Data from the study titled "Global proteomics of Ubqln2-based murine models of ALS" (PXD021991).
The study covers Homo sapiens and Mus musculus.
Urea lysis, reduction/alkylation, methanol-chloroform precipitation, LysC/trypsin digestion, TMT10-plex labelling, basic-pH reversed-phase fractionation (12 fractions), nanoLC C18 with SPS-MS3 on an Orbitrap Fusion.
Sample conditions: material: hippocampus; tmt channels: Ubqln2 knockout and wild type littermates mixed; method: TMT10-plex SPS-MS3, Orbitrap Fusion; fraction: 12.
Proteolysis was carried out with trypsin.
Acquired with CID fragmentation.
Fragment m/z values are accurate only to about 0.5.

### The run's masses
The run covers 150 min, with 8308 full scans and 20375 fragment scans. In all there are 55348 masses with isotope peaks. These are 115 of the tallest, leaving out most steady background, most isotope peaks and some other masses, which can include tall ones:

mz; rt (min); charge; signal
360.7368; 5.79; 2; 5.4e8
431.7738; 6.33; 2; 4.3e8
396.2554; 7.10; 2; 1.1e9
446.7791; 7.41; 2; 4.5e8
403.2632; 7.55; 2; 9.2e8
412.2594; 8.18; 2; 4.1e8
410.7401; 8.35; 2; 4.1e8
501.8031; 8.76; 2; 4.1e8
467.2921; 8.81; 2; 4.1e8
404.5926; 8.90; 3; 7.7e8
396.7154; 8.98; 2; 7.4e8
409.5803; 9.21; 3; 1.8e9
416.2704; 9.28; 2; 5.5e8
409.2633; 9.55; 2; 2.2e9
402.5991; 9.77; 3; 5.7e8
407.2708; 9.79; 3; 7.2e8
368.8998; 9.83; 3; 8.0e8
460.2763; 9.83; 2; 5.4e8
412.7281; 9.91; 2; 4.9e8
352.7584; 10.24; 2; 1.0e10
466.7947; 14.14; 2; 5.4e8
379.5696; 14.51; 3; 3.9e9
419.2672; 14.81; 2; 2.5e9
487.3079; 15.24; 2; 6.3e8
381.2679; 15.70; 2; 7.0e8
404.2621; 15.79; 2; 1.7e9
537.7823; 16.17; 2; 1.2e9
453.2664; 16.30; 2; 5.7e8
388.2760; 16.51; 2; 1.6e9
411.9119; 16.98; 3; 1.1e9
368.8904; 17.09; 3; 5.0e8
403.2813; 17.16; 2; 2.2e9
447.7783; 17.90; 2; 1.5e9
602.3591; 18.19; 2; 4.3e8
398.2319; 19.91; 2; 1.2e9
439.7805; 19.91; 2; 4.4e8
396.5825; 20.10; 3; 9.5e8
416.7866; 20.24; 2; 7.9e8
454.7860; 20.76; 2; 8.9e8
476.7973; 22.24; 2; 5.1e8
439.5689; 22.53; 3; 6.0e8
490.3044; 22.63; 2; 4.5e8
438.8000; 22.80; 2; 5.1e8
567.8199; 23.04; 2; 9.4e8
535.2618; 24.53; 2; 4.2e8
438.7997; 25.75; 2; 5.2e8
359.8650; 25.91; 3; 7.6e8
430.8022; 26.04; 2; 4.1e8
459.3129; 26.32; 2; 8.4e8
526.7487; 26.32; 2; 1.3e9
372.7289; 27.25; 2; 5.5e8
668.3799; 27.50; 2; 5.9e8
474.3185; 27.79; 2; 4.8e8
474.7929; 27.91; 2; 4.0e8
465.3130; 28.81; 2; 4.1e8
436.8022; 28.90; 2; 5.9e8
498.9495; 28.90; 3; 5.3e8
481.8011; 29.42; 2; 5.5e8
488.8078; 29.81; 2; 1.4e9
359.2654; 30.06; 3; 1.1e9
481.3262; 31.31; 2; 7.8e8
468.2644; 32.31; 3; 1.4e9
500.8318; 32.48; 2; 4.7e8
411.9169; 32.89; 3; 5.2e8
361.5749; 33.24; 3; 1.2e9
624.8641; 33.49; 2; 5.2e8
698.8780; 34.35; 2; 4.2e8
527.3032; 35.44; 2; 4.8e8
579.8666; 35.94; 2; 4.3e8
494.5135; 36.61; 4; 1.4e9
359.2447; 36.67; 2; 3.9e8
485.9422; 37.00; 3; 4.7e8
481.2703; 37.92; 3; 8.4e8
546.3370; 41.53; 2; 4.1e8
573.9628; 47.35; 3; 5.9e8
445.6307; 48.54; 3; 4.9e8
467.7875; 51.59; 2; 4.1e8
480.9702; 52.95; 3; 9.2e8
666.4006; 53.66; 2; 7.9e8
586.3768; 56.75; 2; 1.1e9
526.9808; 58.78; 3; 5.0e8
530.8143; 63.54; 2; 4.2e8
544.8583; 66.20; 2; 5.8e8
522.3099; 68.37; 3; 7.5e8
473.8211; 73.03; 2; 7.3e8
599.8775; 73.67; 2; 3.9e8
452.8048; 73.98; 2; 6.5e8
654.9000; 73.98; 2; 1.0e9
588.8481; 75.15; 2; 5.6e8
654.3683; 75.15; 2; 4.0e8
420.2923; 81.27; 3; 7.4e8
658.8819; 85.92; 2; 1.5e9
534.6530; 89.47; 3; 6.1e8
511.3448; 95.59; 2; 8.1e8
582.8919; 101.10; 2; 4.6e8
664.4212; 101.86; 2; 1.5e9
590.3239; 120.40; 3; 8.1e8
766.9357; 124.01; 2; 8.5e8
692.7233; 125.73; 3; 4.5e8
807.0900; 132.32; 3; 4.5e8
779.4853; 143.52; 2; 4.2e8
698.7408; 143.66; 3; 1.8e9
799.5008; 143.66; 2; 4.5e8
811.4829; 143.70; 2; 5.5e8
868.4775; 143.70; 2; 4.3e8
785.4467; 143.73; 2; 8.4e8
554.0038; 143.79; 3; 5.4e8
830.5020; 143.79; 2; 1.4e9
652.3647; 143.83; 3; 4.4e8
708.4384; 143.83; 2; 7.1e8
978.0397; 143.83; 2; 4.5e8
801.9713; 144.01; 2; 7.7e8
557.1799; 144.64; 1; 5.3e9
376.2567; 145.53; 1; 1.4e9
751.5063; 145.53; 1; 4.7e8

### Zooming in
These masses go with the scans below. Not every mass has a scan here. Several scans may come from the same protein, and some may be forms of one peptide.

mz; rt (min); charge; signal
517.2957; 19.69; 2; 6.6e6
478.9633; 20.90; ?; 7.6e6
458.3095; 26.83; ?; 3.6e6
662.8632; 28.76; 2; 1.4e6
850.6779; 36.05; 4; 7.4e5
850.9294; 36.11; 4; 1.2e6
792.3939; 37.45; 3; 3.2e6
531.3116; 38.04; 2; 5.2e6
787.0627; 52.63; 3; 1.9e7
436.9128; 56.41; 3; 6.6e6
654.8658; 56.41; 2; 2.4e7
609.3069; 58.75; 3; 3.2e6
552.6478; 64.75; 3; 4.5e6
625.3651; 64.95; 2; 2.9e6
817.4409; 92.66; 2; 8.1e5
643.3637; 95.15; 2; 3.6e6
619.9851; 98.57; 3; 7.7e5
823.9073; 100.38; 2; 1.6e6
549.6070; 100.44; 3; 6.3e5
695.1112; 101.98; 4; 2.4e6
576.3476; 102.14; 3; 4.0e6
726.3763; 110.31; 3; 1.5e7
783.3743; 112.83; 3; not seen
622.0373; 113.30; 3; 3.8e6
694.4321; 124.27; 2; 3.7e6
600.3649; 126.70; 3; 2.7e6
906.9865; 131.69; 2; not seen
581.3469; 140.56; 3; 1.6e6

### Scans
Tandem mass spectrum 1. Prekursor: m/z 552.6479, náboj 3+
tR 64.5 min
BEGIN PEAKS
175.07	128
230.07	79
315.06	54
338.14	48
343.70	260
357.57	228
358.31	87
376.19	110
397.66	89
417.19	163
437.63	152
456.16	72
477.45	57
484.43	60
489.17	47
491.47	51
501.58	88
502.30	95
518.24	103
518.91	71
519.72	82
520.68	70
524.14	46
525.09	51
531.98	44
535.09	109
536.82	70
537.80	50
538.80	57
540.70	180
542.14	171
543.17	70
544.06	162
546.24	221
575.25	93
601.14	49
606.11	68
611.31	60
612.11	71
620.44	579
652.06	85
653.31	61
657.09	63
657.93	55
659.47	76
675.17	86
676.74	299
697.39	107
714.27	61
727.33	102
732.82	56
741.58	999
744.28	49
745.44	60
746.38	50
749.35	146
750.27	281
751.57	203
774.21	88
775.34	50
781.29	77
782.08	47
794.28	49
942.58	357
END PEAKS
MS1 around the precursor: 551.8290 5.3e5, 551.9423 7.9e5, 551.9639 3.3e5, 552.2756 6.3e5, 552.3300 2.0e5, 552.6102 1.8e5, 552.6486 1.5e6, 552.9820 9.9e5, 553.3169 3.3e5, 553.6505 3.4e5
Annotation: y1 at 175.07, y5^2 at 338.14, y3 at 417.19, b7^2 at 491.47, y4 at 546.24, b9^2 at 620.44, y5 at 675.17, b10^2 at 676.74, b4-17 at 697.39, b11^2 at 741.58, y6 at 774.21, y6 isotope at 775.34, y8 at 942.58
Top hit: [+229.1629]-LSQRPAVEELER [confident]

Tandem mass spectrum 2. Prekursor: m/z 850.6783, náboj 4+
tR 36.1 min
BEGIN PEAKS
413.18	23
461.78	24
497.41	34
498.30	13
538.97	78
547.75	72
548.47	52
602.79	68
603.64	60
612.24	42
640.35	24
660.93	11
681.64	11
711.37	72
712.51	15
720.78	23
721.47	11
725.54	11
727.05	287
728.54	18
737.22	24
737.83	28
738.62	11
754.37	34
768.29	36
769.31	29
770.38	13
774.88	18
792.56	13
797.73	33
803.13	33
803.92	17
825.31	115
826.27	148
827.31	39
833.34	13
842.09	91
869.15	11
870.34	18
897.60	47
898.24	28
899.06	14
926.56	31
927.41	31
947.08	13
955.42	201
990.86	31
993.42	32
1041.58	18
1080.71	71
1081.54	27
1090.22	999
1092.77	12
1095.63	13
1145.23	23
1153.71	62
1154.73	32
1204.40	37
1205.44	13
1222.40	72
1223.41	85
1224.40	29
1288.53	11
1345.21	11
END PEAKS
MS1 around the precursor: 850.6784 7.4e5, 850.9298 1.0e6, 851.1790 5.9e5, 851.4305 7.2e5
Annotation: b5 at 640.35, b6 at 711.37, b6 isotope at 712.51, y23^3 at 727.05, b7 at 768.29, b8 at 825.31, y16^2 at 826.27, y19^2 at 926.56, y20^2 at 955.42, b10 at 993.42, b25-17^2 at 1090.22, y24^2 at 1153.71, b12 at 1222.40
Top hit: [+229.1629]-AGPNAAGGPATQPTAGGGSGSGSASGSASSGERPK[+229.1629] [confident]

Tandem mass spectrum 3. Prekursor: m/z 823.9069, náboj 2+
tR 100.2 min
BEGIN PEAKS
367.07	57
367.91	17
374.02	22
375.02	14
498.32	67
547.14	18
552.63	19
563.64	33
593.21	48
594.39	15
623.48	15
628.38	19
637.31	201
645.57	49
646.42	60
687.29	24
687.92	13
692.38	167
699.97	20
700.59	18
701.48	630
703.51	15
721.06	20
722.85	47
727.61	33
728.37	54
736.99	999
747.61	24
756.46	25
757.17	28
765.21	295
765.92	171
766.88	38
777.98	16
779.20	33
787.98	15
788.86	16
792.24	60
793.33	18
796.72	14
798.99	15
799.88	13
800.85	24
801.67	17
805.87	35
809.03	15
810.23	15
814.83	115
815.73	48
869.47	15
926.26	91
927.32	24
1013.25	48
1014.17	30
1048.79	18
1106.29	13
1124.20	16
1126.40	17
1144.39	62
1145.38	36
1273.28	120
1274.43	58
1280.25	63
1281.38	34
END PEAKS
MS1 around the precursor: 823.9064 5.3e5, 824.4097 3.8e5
Annotation: b1 at 367.07, b1 isotope at 367.91, y4 at 374.02, b3 at 593.21, b3 isotope at 594.39, b9^2 at 637.31, b4 at 692.38, b10^2 at 701.48, y7 at 721.06, b11^2 at 736.99, b12^2 at 765.21, b5 at 779.20, parent-18^2 at 814.83, b6 at 926.26, b6 isotope at 927.32, b7 at 1013.25, b7 isotope at 1014.17, b8 at 1144.39, b8 isotope at 1145.38, b9 at 1273.28, b9 isotope at 1274.43
Top hit: [+229.1629]-HPEVSFSMEQAGV [confident]

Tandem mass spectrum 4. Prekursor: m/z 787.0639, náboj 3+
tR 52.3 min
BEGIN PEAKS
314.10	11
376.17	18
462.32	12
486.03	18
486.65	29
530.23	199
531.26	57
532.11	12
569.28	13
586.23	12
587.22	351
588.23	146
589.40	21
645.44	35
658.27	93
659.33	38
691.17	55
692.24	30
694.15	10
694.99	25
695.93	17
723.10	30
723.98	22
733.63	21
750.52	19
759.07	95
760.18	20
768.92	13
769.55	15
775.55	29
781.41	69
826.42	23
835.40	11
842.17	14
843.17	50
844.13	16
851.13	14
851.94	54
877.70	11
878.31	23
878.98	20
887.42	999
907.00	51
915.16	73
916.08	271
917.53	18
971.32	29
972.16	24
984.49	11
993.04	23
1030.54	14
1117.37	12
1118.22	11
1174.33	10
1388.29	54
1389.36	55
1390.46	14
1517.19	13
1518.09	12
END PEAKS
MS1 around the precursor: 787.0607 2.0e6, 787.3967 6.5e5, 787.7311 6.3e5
Annotation: y3 at 530.23, y3 isotope at 531.26, y4 at 587.22, y4 isotope at 588.23, b11^2 at 645.44, y5 at 658.27, y5 isotope at 659.33, b5 at 691.17, b5 isotope at 692.24, b12^2 at 694.99, b13^2 at 723.10, b14^2 at 759.07, y7 at 843.17, y7 isotope at 844.13, b18^2 at 915.16, b7 at 916.08, y9 at 971.32, b10 at 1174.33, b12 at 1388.29, b12 isotope at 1389.36
Top hit: [+229.1629]-TMGGDPQNSGDVGAGQAGPGK[+229.1629] [confident]

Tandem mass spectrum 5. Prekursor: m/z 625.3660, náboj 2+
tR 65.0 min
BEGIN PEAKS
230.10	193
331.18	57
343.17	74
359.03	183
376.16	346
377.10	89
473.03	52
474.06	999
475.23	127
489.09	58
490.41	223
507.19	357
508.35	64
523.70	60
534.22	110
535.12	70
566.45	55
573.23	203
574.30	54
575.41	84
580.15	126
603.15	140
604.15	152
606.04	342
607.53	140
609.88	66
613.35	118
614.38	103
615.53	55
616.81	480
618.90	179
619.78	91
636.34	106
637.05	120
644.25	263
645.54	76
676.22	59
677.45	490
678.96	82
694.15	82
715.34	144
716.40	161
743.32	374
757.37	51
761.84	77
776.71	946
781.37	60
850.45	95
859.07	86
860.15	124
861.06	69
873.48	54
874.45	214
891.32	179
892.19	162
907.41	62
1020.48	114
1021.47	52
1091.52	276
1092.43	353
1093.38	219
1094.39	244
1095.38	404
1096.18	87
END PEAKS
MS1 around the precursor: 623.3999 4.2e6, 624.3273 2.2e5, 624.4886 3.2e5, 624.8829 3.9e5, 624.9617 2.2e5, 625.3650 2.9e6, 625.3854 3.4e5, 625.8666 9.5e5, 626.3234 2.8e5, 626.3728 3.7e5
Annotation: a1 at 331.18, b1 at 359.03, y1 at 376.16, y1 isotope at 377.10, b2 at 474.06, b2 isotope at 475.23, y2-18 at 489.09, y2 at 507.19, y2 isotope at 508.35, b3 at 573.23, b3 isotope at 574.30, y3 at 606.04, b4 at 644.25, y4 at 677.45, b5 at 743.32, y5 at 776.71, y6-18 at 873.48, b6 at 874.45, y6 at 891.32
Top hit: [+229.1629]-EDVAVMK[+229.1629] [confident]

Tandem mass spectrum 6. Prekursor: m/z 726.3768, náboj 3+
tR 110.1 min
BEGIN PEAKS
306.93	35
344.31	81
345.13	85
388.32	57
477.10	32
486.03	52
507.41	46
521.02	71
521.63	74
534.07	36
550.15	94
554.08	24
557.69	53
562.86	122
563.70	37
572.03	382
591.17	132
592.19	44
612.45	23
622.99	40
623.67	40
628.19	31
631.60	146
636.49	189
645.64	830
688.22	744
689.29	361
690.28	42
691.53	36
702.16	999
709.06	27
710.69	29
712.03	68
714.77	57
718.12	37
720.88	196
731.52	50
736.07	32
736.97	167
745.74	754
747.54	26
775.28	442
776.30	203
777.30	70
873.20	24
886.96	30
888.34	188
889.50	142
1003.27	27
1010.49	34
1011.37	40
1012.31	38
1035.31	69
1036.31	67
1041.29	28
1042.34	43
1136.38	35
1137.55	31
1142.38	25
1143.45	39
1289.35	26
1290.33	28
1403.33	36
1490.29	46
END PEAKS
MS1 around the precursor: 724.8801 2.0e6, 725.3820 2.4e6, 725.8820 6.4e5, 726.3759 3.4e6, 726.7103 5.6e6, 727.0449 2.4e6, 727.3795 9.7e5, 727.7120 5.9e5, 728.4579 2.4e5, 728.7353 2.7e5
Annotation: y7^2 at 345.13, y4 at 477.10, y5 at 534.07, b9-18^2 at 562.86, b9^2 at 572.03, y6 at 591.17, y6 isotope at 592.19, b10-18^2 at 636.49, b10^2 at 645.64, y7 at 688.22, y7 isotope at 689.29, b11^2 at 702.16, b12^2 at 745.74, y8 at 775.28, y8 isotope at 776.30, y9 at 888.34, y10 at 1035.31, y11 at 1136.38, y11 isotope at 1137.55
Top hit: [+229.1629]-RPEFGGPATFLSPGGAC[+57.0215]AR [confident]

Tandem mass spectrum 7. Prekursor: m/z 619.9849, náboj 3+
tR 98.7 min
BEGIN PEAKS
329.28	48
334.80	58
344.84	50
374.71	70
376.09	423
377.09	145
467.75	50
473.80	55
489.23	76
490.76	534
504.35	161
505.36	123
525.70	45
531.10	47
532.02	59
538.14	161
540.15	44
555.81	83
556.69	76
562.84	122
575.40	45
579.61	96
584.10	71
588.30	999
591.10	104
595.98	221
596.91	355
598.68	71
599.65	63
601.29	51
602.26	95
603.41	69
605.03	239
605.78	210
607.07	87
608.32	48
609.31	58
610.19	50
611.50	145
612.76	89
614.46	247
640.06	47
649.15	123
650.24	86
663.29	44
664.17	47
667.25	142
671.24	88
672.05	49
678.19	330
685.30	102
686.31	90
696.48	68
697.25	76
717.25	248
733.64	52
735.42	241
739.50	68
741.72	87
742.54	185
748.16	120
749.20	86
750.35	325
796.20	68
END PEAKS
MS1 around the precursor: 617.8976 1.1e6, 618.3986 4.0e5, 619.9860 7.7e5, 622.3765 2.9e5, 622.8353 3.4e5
Annotation: y1 at 376.09, y1 isotope at 377.09, y2 at 504.35, y6^2 at 555.81, b3-18 at 602.26, y3 at 667.25, b8^2 at 678.19, b9^2 at 741.72, b4 at 748.16, y4 at 796.20
Top hit: [+229.1629]-C[+57.0215]MVQWQEYQK[+229.1629] [fairly confident]

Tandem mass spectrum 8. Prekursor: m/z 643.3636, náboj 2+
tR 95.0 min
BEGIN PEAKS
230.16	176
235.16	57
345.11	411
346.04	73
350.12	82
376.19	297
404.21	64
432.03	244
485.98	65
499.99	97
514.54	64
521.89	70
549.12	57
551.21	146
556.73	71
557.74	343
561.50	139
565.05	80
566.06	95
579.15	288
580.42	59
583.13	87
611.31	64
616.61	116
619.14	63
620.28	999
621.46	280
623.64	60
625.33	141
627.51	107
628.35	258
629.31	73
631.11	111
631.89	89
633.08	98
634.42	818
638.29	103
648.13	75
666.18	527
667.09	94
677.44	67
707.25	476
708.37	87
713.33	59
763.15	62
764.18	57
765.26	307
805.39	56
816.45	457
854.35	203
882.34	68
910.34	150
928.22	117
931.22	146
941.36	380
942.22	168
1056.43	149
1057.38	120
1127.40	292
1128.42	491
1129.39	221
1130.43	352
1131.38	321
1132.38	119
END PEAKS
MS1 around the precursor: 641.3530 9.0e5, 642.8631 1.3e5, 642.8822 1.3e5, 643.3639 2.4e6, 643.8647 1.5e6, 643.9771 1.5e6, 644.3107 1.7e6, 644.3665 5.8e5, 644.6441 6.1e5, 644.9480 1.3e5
Annotation: b1 at 345.11, y1 at 376.19, a2 at 404.21, b2 at 432.03, a3 at 551.21, b3 at 579.15, y3 at 620.28, y3 isotope at 621.46, parent-18^2 at 634.42, b4-18 at 648.13, b4 at 666.18, b4 isotope at 667.09, y4 at 707.25, y4 isotope at 708.37, b5 at 763.15, y5 at 854.35, a6 at 882.34, b6 at 910.34, y6 at 941.36, y6 isotope at 942.22
Top hit: [+229.1629]-DSFSPFK[+229.1629] [confident]

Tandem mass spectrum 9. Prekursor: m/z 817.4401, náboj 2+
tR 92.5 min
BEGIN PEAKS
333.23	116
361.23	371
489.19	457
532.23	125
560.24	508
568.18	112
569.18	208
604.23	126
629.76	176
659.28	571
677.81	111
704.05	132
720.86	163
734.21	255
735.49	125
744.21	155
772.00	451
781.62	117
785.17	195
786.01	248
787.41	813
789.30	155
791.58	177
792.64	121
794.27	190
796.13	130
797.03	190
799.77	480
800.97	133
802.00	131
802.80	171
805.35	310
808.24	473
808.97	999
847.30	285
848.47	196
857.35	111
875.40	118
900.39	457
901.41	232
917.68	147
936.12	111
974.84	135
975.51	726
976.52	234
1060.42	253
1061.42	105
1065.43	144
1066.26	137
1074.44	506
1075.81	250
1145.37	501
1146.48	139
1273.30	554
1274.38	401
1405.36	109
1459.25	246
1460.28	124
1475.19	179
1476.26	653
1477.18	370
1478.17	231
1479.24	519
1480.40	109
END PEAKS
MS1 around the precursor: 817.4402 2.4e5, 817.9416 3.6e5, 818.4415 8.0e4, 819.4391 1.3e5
Annotation: a1 at 333.23, b1 at 361.23, b2 at 489.19, a3 at 532.23, b3 at 560.24, b4 at 659.28, y6 at 734.21, b5 at 787.41, parent-18^2 at 808.24, y7 at 847.30, y7 isotope at 848.47, b6 at 900.39, b6 isotope at 901.41, y8 at 975.51, y8 isotope at 976.52, b7 at 1060.42, b7 isotope at 1061.42, y9 at 1074.44, y10 at 1145.37, y10 isotope at 1146.48
Top hit: [+229.1629]-MQAVQLC[+57.0215]QSALR [confident]

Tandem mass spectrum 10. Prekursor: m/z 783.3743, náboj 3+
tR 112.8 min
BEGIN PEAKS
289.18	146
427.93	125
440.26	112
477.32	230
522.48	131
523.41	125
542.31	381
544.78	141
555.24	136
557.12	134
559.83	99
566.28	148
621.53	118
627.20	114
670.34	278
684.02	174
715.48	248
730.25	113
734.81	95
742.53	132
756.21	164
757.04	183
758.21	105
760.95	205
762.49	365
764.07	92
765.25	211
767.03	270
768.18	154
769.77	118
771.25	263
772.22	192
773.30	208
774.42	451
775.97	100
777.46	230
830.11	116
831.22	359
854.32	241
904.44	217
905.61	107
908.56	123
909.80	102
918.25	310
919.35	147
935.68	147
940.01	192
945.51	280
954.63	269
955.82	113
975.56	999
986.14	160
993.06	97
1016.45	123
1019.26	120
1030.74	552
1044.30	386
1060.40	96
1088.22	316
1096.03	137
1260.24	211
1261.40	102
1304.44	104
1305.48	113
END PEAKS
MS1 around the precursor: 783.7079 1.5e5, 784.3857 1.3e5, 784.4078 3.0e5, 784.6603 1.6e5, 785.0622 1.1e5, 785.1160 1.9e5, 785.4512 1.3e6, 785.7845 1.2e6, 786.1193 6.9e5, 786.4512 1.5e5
Annotation: y3 at 440.26, b3 at 542.31, y9^2 at 544.78, y4 at 555.24, b4 at 670.34, y5 at 684.02, parent-18^3 at 777.46, y6 at 831.22, y7 at 918.25, y7 isotope at 919.35, y8 at 975.56, a7 at 1016.45, b7 at 1044.30, y9 at 1088.22, y11 at 1304.44
Top hit: [+229.1629]-QALQDC[+57.0215]VSELGSFEDQHR [confident]

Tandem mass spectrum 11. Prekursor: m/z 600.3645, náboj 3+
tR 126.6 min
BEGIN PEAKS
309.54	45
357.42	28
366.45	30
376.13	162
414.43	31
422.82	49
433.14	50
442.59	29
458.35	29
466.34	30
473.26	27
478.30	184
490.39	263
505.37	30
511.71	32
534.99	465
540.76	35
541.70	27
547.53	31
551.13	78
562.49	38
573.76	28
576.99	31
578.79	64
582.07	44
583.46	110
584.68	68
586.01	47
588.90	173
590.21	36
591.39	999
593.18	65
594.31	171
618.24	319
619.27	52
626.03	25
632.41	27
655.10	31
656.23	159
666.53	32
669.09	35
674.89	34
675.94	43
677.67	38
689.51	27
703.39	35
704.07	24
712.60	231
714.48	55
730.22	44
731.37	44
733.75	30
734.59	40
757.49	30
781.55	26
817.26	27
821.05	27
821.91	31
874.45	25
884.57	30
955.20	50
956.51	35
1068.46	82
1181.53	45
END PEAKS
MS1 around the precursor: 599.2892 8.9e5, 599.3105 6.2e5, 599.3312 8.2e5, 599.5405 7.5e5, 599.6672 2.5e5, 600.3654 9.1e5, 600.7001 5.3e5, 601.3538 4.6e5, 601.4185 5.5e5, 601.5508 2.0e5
Annotation: y1 at 376.13, b6^2 at 442.59, y6^2 at 458.35, b7^2 at 478.30, y2 at 490.39, b8^2 at 534.99, b9^2 at 591.39, parent-18^3 at 594.31, y3 at 618.24, y3 isotope at 619.27, y10-17^2 at 656.23, b11^2 at 712.60, y4 at 731.37, b8 at 1068.46, b9 at 1181.53
Top hit: [+229.1629]-IEQNGLALIQNK[+229.1629] [confident]

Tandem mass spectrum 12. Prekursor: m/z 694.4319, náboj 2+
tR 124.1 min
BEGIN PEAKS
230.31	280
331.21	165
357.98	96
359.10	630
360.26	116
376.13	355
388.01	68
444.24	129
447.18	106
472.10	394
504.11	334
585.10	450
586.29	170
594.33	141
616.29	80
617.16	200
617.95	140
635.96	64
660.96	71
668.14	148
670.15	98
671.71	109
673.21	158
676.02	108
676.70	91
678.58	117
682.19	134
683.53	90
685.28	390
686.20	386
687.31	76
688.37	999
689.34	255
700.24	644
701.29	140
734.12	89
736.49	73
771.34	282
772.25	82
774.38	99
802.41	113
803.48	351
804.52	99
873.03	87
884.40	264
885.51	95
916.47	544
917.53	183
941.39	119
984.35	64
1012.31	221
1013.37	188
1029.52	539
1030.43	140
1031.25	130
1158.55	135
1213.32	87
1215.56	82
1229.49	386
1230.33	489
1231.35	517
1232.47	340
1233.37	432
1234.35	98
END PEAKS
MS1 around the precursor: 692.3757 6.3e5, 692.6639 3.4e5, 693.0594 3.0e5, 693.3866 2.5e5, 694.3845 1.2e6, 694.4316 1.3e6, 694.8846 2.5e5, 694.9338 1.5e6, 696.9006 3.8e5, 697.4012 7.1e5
Annotation: a1 at 331.21, b1 at 359.10, b1 isotope at 360.26, y1 at 376.13, a2 at 444.24, b2 at 472.10, y2 at 504.11, y3 at 617.16, b4-18 at 682.19, parent-18^2 at 685.28, y4 at 688.37, y4 isotope at 689.34, b4 at 700.24, b4 isotope at 701.29, b5 at 771.34, b5 isotope at 772.25, y5 at 803.48, y5 isotope at 804.52, b6 at 884.40, b6 isotope at 885.51, y6 at 916.47, y6 isotope at 917.53, a7 at 984.35, b7 at 1012.31, y7 at 1029.52, y7 isotope at 1030.43
Top hit: [+229.1629]-EILDALQK[+229.1629] [confident]

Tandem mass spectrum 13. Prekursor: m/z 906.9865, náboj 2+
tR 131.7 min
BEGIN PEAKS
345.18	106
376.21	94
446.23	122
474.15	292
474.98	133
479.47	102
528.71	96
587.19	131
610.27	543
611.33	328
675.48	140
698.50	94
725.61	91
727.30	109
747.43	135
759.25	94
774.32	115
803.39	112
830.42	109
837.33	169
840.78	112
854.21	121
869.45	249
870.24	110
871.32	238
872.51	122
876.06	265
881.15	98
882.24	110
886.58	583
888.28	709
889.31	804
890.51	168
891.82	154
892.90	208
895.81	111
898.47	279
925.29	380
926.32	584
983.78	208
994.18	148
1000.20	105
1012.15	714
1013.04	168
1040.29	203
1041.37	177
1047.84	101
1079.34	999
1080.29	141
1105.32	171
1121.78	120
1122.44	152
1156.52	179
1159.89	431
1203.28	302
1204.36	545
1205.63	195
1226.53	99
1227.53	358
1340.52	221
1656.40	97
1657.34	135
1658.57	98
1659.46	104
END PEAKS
Annotation: b1 at 345.18, y1 at 376.21, a2 or y2-17 at 446.23, b2 at 474.15, b3 at 587.19, y3 at 610.27, b6 at 888.28, y6 at 925.29, y7 at 1040.29, y8-17 at 1122.44, b9 at 1203.28, y9 at 1226.53
Top hit: [+229.1629]-DEISVDSLDFSK[+229.1629] [confident]

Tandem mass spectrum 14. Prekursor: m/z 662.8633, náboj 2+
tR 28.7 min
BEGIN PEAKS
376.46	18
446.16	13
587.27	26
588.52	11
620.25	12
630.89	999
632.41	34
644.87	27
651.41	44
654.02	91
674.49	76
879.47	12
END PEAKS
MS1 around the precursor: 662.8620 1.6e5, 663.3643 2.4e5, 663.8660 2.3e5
Annotation: y1 at 376.46, y3 at 651.41, parent-18^2 at 654.02, b4 at 674.49
Top hit: [+229.1629]-SELDQM[+15.9949]K[+229.1629] [fairly confident]

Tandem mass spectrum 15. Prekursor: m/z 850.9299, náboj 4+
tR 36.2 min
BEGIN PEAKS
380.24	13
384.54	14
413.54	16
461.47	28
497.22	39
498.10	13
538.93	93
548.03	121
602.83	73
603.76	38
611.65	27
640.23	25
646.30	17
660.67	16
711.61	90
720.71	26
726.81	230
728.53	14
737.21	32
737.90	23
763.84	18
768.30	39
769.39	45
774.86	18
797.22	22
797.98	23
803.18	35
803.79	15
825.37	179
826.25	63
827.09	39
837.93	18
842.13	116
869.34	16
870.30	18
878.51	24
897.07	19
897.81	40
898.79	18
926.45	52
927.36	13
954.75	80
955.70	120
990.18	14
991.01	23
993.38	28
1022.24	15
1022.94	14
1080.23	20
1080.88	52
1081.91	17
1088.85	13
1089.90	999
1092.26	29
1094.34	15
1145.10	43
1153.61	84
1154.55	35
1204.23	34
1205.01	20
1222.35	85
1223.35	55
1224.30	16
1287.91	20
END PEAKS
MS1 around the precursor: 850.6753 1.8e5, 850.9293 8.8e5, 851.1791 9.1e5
Annotation: b11^2 at 548.03, b5 at 640.23, b6 at 711.61, y23^3 at 726.81, b7 at 768.30, b8 at 825.37, b8 isotope at 826.25, y18^2 at 897.81, y19^2 at 926.45, b10 at 993.38, y23^2 at 1089.90, y24^2 at 1153.61, y25^2 at 1204.23, b12 at 1222.35, b12 isotope at 1223.35
Top hit: [+229.1629]-AGPNAAGGPATQPTAGGGSGSGSASGSASSGERPK[+229.1629] via the M+1 peak [confident]

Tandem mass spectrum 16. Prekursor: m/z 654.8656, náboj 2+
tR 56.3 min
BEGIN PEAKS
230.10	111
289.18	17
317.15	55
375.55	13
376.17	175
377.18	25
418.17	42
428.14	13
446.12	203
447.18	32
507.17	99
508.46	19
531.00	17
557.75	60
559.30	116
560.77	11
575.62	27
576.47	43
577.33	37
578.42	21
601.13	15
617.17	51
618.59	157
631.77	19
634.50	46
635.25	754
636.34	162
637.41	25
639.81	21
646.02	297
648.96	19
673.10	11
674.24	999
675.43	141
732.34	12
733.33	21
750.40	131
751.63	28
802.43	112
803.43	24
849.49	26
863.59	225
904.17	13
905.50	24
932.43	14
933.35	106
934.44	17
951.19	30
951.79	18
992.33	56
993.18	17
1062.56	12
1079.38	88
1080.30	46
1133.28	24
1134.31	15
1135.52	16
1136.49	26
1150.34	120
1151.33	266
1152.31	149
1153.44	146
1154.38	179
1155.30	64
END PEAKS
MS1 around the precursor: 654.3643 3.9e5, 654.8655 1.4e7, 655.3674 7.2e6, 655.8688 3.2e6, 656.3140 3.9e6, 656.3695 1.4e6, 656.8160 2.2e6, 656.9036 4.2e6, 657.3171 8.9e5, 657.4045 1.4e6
Against scan 14, the neutral mass is about 16.00 Da lighter. Shared peaks include scan 14's b4 and y1. Shifted by that mass: that scan's y3 to 635.25.
Annotation: b1 at 317.15, y1 at 376.17, y1 isotope at 377.18, a2 at 418.17, b2-18 at 428.14, b2 at 446.12, b2 isotope at 447.18, y2 at 507.17, b3 at 559.30, y3-18 at 617.17, y3 at 635.25, y3 isotope at 636.34, parent-18^2 at 646.02, b4 at 674.24, b4 isotope at 675.43, y4-18 at 732.34, y4-17 at 733.33, y4 at 750.40, b5 at 802.43, b5 isotope at 803.43, b6 at 933.35, b6 isotope at 934.44, y6 at 992.33, y6 isotope at 993.18
Top hit: [+229.1629]-SELDQMK[+229.1629] [confident]

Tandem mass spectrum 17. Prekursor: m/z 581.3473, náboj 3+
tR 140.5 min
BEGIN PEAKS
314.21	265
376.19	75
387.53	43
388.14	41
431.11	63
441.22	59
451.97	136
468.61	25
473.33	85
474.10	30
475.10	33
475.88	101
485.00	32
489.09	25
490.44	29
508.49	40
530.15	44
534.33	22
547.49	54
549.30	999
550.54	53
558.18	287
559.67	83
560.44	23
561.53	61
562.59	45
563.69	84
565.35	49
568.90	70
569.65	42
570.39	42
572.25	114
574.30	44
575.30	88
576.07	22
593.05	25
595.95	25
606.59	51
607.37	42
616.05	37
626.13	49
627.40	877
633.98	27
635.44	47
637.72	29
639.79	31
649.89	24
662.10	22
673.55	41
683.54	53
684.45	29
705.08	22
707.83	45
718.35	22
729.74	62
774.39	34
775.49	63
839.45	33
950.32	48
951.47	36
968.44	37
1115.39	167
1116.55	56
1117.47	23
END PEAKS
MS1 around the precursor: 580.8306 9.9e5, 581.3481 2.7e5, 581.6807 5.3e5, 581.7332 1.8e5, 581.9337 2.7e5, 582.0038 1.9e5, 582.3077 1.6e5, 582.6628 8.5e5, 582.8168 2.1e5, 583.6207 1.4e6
Annotation: y4^2 at 314.21, y1 at 376.19, y2 at 473.33, b7-18^2 at 475.88, b8-18^2 at 549.30, b8^2 at 558.18, b3 at 570.39, parent-18^3 at 575.30, y4 at 627.40, y5 at 774.39, b7 at 968.44, b8 at 1115.39, b8 isotope at 1116.55
Top hit: [+229.1629]-EPNLVVSFPGPK[+229.1629] [confident]

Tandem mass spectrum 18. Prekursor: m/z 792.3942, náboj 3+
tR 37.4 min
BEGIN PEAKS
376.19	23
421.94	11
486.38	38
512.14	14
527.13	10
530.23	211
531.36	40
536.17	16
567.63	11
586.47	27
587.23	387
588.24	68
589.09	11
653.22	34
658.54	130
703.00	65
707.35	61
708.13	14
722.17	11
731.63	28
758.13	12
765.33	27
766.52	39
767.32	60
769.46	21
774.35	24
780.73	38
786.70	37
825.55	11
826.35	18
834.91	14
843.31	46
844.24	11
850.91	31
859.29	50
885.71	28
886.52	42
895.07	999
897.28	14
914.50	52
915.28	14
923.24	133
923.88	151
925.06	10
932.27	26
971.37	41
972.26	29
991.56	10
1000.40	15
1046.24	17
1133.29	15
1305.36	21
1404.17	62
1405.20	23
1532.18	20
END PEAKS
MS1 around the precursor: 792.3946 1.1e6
Compared with scan 4, this peptide measures about 15.99 Da heavier. The peaks in common include that scan's y3, y4, y5, y7 and y9. Moved by the same mass, divided by the ion's charge: scan 4's b5 to 707.35, b7 to 932.27, b11^2 to 653.22, b12^2 to 703.00.
Annotation: y1 at 376.19, y9^2 at 486.38, y3 at 530.23, y3 isotope at 531.36, y4 at 587.23, y4 isotope at 588.24, b11^2 at 653.22, y5 at 658.54, b12^2 at 703.00, b5 at 707.35, y6-17 at 769.46, y7 at 843.31, y7 isotope at 844.24, b16^2 at 859.29, b17-18^2 at 885.71, b17^2 at 895.07, b18^2 at 923.88, b7 at 932.27, y9 at 971.37, y9 isotope at 972.26, b11 at 1305.36
Top hit: [+229.1629]-TM[+15.9949]GGDPQNSGDVGAGQAGPGK[+229.1629] [confident]

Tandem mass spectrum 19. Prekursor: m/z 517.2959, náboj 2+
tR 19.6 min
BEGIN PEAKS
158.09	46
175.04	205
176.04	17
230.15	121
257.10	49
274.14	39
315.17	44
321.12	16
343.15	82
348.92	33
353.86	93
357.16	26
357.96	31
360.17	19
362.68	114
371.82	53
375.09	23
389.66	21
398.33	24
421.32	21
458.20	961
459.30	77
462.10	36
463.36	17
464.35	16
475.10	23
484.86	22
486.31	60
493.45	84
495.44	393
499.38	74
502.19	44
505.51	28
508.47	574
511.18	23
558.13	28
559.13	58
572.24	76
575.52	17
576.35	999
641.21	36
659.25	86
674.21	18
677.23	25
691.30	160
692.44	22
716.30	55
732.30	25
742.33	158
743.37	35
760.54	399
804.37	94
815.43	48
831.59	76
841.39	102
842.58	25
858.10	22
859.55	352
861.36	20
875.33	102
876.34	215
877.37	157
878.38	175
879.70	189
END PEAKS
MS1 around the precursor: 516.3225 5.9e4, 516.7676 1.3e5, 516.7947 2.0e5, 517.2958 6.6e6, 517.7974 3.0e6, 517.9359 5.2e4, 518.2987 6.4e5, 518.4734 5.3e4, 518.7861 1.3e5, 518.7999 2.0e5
Annotation: y1-17 at 158.09, y1 at 175.04, y2-17 at 257.10, y2 at 274.14, a1 at 315.17, b1 at 343.15, y3-18 at 357.16, y3 at 375.09, b2 at 458.20, b2 isotope at 459.30, y4 at 462.10, parent-18^2 at 508.47, y5-18 at 558.13, y5-17 at 559.13, b3 at 572.24, y5 at 576.35, b4-18 at 641.21, b4 at 659.25, y6-17 at 674.21, y6 at 691.30, y6 isotope at 692.44, a5 at 732.30, b5-18 at 742.33, b6-18 at 841.39, b6-18 isotope at 842.58, b6 at 859.55
Top hit: [+229.1629]-LDNSTVR [confident]

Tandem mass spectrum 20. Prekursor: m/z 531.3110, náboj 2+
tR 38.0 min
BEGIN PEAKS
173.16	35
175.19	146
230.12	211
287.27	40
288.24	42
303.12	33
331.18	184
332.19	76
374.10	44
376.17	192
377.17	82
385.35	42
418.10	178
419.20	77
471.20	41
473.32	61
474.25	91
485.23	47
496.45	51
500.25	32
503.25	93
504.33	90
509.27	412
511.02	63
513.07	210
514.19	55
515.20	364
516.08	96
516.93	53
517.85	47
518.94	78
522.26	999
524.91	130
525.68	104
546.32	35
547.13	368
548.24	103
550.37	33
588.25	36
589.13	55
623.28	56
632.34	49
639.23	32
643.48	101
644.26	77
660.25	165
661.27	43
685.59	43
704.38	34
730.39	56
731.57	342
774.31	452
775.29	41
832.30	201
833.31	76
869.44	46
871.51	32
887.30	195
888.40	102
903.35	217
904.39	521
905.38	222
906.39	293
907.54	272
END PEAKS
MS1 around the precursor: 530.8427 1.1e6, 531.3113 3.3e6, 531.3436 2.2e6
Annotation: y1 at 175.19, y2 at 288.24, a1 at 303.12, b1 at 331.18, b2 at 418.10, y4 at 515.20, y4 isotope at 516.08, parent-18^2 at 522.26, b3 at 547.13, b3 isotope at 548.24, b4 at 660.25, b4 isotope at 661.27, y6 at 731.57, b5 at 774.31, b5 isotope at 775.29, b6-18 at 869.44, b6 at 887.30, b6 isotope at 888.40
Top hit: [+229.1629]-TSEINLR [confident]

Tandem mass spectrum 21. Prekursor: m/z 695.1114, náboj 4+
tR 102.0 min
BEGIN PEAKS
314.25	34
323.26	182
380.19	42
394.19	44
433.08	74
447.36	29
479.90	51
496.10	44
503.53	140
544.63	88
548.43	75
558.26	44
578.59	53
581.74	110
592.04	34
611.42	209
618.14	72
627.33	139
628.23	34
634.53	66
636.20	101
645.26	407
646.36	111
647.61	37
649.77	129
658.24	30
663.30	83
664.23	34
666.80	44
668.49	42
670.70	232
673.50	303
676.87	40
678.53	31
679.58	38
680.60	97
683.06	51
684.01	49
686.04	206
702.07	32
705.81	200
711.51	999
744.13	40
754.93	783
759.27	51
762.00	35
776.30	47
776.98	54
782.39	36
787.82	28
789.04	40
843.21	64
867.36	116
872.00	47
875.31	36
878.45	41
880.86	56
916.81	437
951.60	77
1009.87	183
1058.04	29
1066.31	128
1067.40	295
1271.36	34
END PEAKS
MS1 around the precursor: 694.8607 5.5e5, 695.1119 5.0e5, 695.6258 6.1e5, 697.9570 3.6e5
Annotation: none
Top hit: unidentified

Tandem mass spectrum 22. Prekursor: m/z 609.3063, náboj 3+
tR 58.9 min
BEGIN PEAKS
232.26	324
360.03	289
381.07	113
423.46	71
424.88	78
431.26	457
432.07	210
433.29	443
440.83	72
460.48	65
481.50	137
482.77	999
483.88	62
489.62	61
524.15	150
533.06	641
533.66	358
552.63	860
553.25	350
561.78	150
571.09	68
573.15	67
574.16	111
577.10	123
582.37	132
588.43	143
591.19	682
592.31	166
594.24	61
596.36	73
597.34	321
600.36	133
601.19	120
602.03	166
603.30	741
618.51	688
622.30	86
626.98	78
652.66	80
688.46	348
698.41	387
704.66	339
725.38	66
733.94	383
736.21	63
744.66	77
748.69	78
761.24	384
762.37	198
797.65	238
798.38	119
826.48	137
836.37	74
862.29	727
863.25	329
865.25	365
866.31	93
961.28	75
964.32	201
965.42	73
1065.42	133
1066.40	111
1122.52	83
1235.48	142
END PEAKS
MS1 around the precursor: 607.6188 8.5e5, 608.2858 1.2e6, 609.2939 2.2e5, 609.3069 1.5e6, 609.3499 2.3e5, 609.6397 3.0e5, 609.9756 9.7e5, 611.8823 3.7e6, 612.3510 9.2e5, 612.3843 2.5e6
Annotation: y2 at 232.26, y3 at 360.03, y7^2 at 381.07, y4 at 431.26, y9^2 at 481.50, b7-18^2 at 524.15, b7^2 at 533.06, b8-18^2 at 552.63, b8^2 at 561.78, y5-18 at 573.15, y5-17 at 574.16, y5 at 591.19, y5 isotope at 592.31, b9^2 at 618.51, b3 at 622.30, b10^2 at 698.41, b11^2 at 733.94, b4 at 736.21, y13^2 at 748.69, y7 at 761.24, y7 isotope at 762.37, b12^2 at 797.65, b13^2 at 826.48, y8 at 862.29, y8 isotope at 863.25, b5 at 865.25, b5 isotope at 866.31, y9 at 961.28, b6 at 964.32, b6 isotope at 965.42, b7 at 1065.42, b7 isotope at 1066.40, b8 at 1122.52, b9 at 1235.48
Top hit: [+229.1629]-TYQNEVTGLC[+57.0215]AQGR [confident]

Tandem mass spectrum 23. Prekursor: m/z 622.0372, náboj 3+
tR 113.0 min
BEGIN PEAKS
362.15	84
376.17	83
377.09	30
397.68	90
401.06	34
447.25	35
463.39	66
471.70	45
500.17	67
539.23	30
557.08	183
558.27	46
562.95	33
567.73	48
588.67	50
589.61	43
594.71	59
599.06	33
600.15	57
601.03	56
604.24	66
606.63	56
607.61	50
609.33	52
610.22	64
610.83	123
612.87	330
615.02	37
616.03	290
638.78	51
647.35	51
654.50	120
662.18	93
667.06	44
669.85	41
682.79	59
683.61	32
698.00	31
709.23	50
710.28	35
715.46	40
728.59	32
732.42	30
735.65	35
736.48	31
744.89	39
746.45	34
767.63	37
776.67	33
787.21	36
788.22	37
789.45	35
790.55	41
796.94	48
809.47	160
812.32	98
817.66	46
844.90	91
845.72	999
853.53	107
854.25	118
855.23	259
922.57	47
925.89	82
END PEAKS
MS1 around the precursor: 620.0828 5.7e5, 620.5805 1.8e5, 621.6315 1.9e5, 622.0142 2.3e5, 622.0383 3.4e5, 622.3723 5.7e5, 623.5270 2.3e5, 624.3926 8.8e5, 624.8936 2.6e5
Annotation: b2 at 401.06, b3 at 500.17, y5 or b4 at 557.08, parent-18^3 at 616.03, y12^2 or b11^2 at 654.50, y7-17 at 809.47, b7 at 812.32, b15^2 at 845.72
Top hit: [+229.1629]-GNVGPSALLIRPGIDR [confident]

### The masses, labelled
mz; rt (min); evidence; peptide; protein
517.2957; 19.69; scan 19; [+229.1629]-LDNSTVR; Ppfia2
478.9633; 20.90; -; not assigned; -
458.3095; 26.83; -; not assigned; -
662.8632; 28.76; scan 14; [+229.1629]-SELDQM[+15.9949]K[+229.1629]; Ppfia2
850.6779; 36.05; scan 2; [+229.1629]-AGPNAAGGPATQPTAGGGSGSGSASGSASSGERPK[+229.1629]; Kif3c
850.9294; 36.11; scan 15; [+229.1629]-AGPNAAGGPATQPTAGGGSGSGSASGSASSGERPK[+229.1629] via the M+1 peak; Kif3c
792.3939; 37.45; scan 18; [+229.1629]-TM[+15.9949]GGDPQNSGDVGAGQAGPGK[+229.1629]; Cracdl
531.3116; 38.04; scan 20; [+229.1629]-TSEINLR; Syne1
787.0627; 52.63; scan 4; [+229.1629]-TMGGDPQNSGDVGAGQAGPGK[+229.1629]; Cracdl
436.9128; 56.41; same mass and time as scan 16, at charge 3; [+229.1629]-SELDQMK[+229.1629]; Ppfia2
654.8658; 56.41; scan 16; [+229.1629]-SELDQMK[+229.1629]; Ppfia2
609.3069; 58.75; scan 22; [+229.1629]-TYQNEVTGLC[+57.0215]AQGR; Syne1
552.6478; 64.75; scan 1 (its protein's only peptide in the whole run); [+229.1629]-LSQRPAVEELER; Phactr3 (rests on one peptide)
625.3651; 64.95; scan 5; [+229.1629]-EDVAVMK[+229.1629]; Syne1
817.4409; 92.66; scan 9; [+229.1629]-MQAVQLC[+57.0215]QSALR; Syne1
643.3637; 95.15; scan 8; [+229.1629]-DSFSPFK[+229.1629]; Atg2b
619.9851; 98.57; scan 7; [+229.1629]-C[+57.0215]MVQWQEYQK[+229.1629]; Syne1
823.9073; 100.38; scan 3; [+229.1629]-HPEVSFSMEQAGV; Sik3
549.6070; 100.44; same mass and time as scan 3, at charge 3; [+229.1629]-HPEVSFSMEQAGV; Sik3
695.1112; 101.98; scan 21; not assigned; -
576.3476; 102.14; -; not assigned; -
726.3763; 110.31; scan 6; [+229.1629]-RPEFGGPATFLSPGGAC[+57.0215]AR; Cracdl
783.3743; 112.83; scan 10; [+229.1629]-QALQDC[+57.0215]VSELGSFEDQHR; Syne1
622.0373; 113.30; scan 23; [+229.1629]-GNVGPSALLIRPGIDR; Cttnbp2
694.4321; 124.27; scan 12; [+229.1629]-EILDALQK[+229.1629]; Syne1
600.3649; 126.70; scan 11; [+229.1629]-IEQNGLALIQNK[+229.1629]; Syne1
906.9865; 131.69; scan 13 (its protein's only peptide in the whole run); [+229.1629]-DEISVDSLDFSK[+229.1629]; Ppp2r2b (rests on one peptide)
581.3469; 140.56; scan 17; [+229.1629]-EPNLVVSFPGPK[+229.1629]; Atg2b

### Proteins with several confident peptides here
- Scans 4, 6 and 18: 2 peptides of Capping protein inhibiting regulator of actin like (Cracdl, E9Q3M9). These scans cover residues 294-312 and 846-866 of its 1175 residues.
- Scans 5, 7, 9, 10, 11, 12, 20 and 22: 8 peptides of Nesprin-1 (Syne1, Q6ZWR6). These scans cover residues 1728-1734, 1789-1795, 2506-2523, 3002-3009, 4503-4516, 5097-5106, 5684-5695 and 7084-7095 of its 8799 residues.
- Scans 8 and 17: 2 peptides of Autophagy-related protein 2 homolog B (Atg2b, Q80XK6). These scans cover residues 1000-1006 and 1759-1770 of its 2075 residues.
- Scans 14, 16 and 19: 2 peptides of Liprin-alpha-2 (Ppfia2, Q8BSS9). These scans cover residues 527-533 and 1247-1253 of its 1257 residues.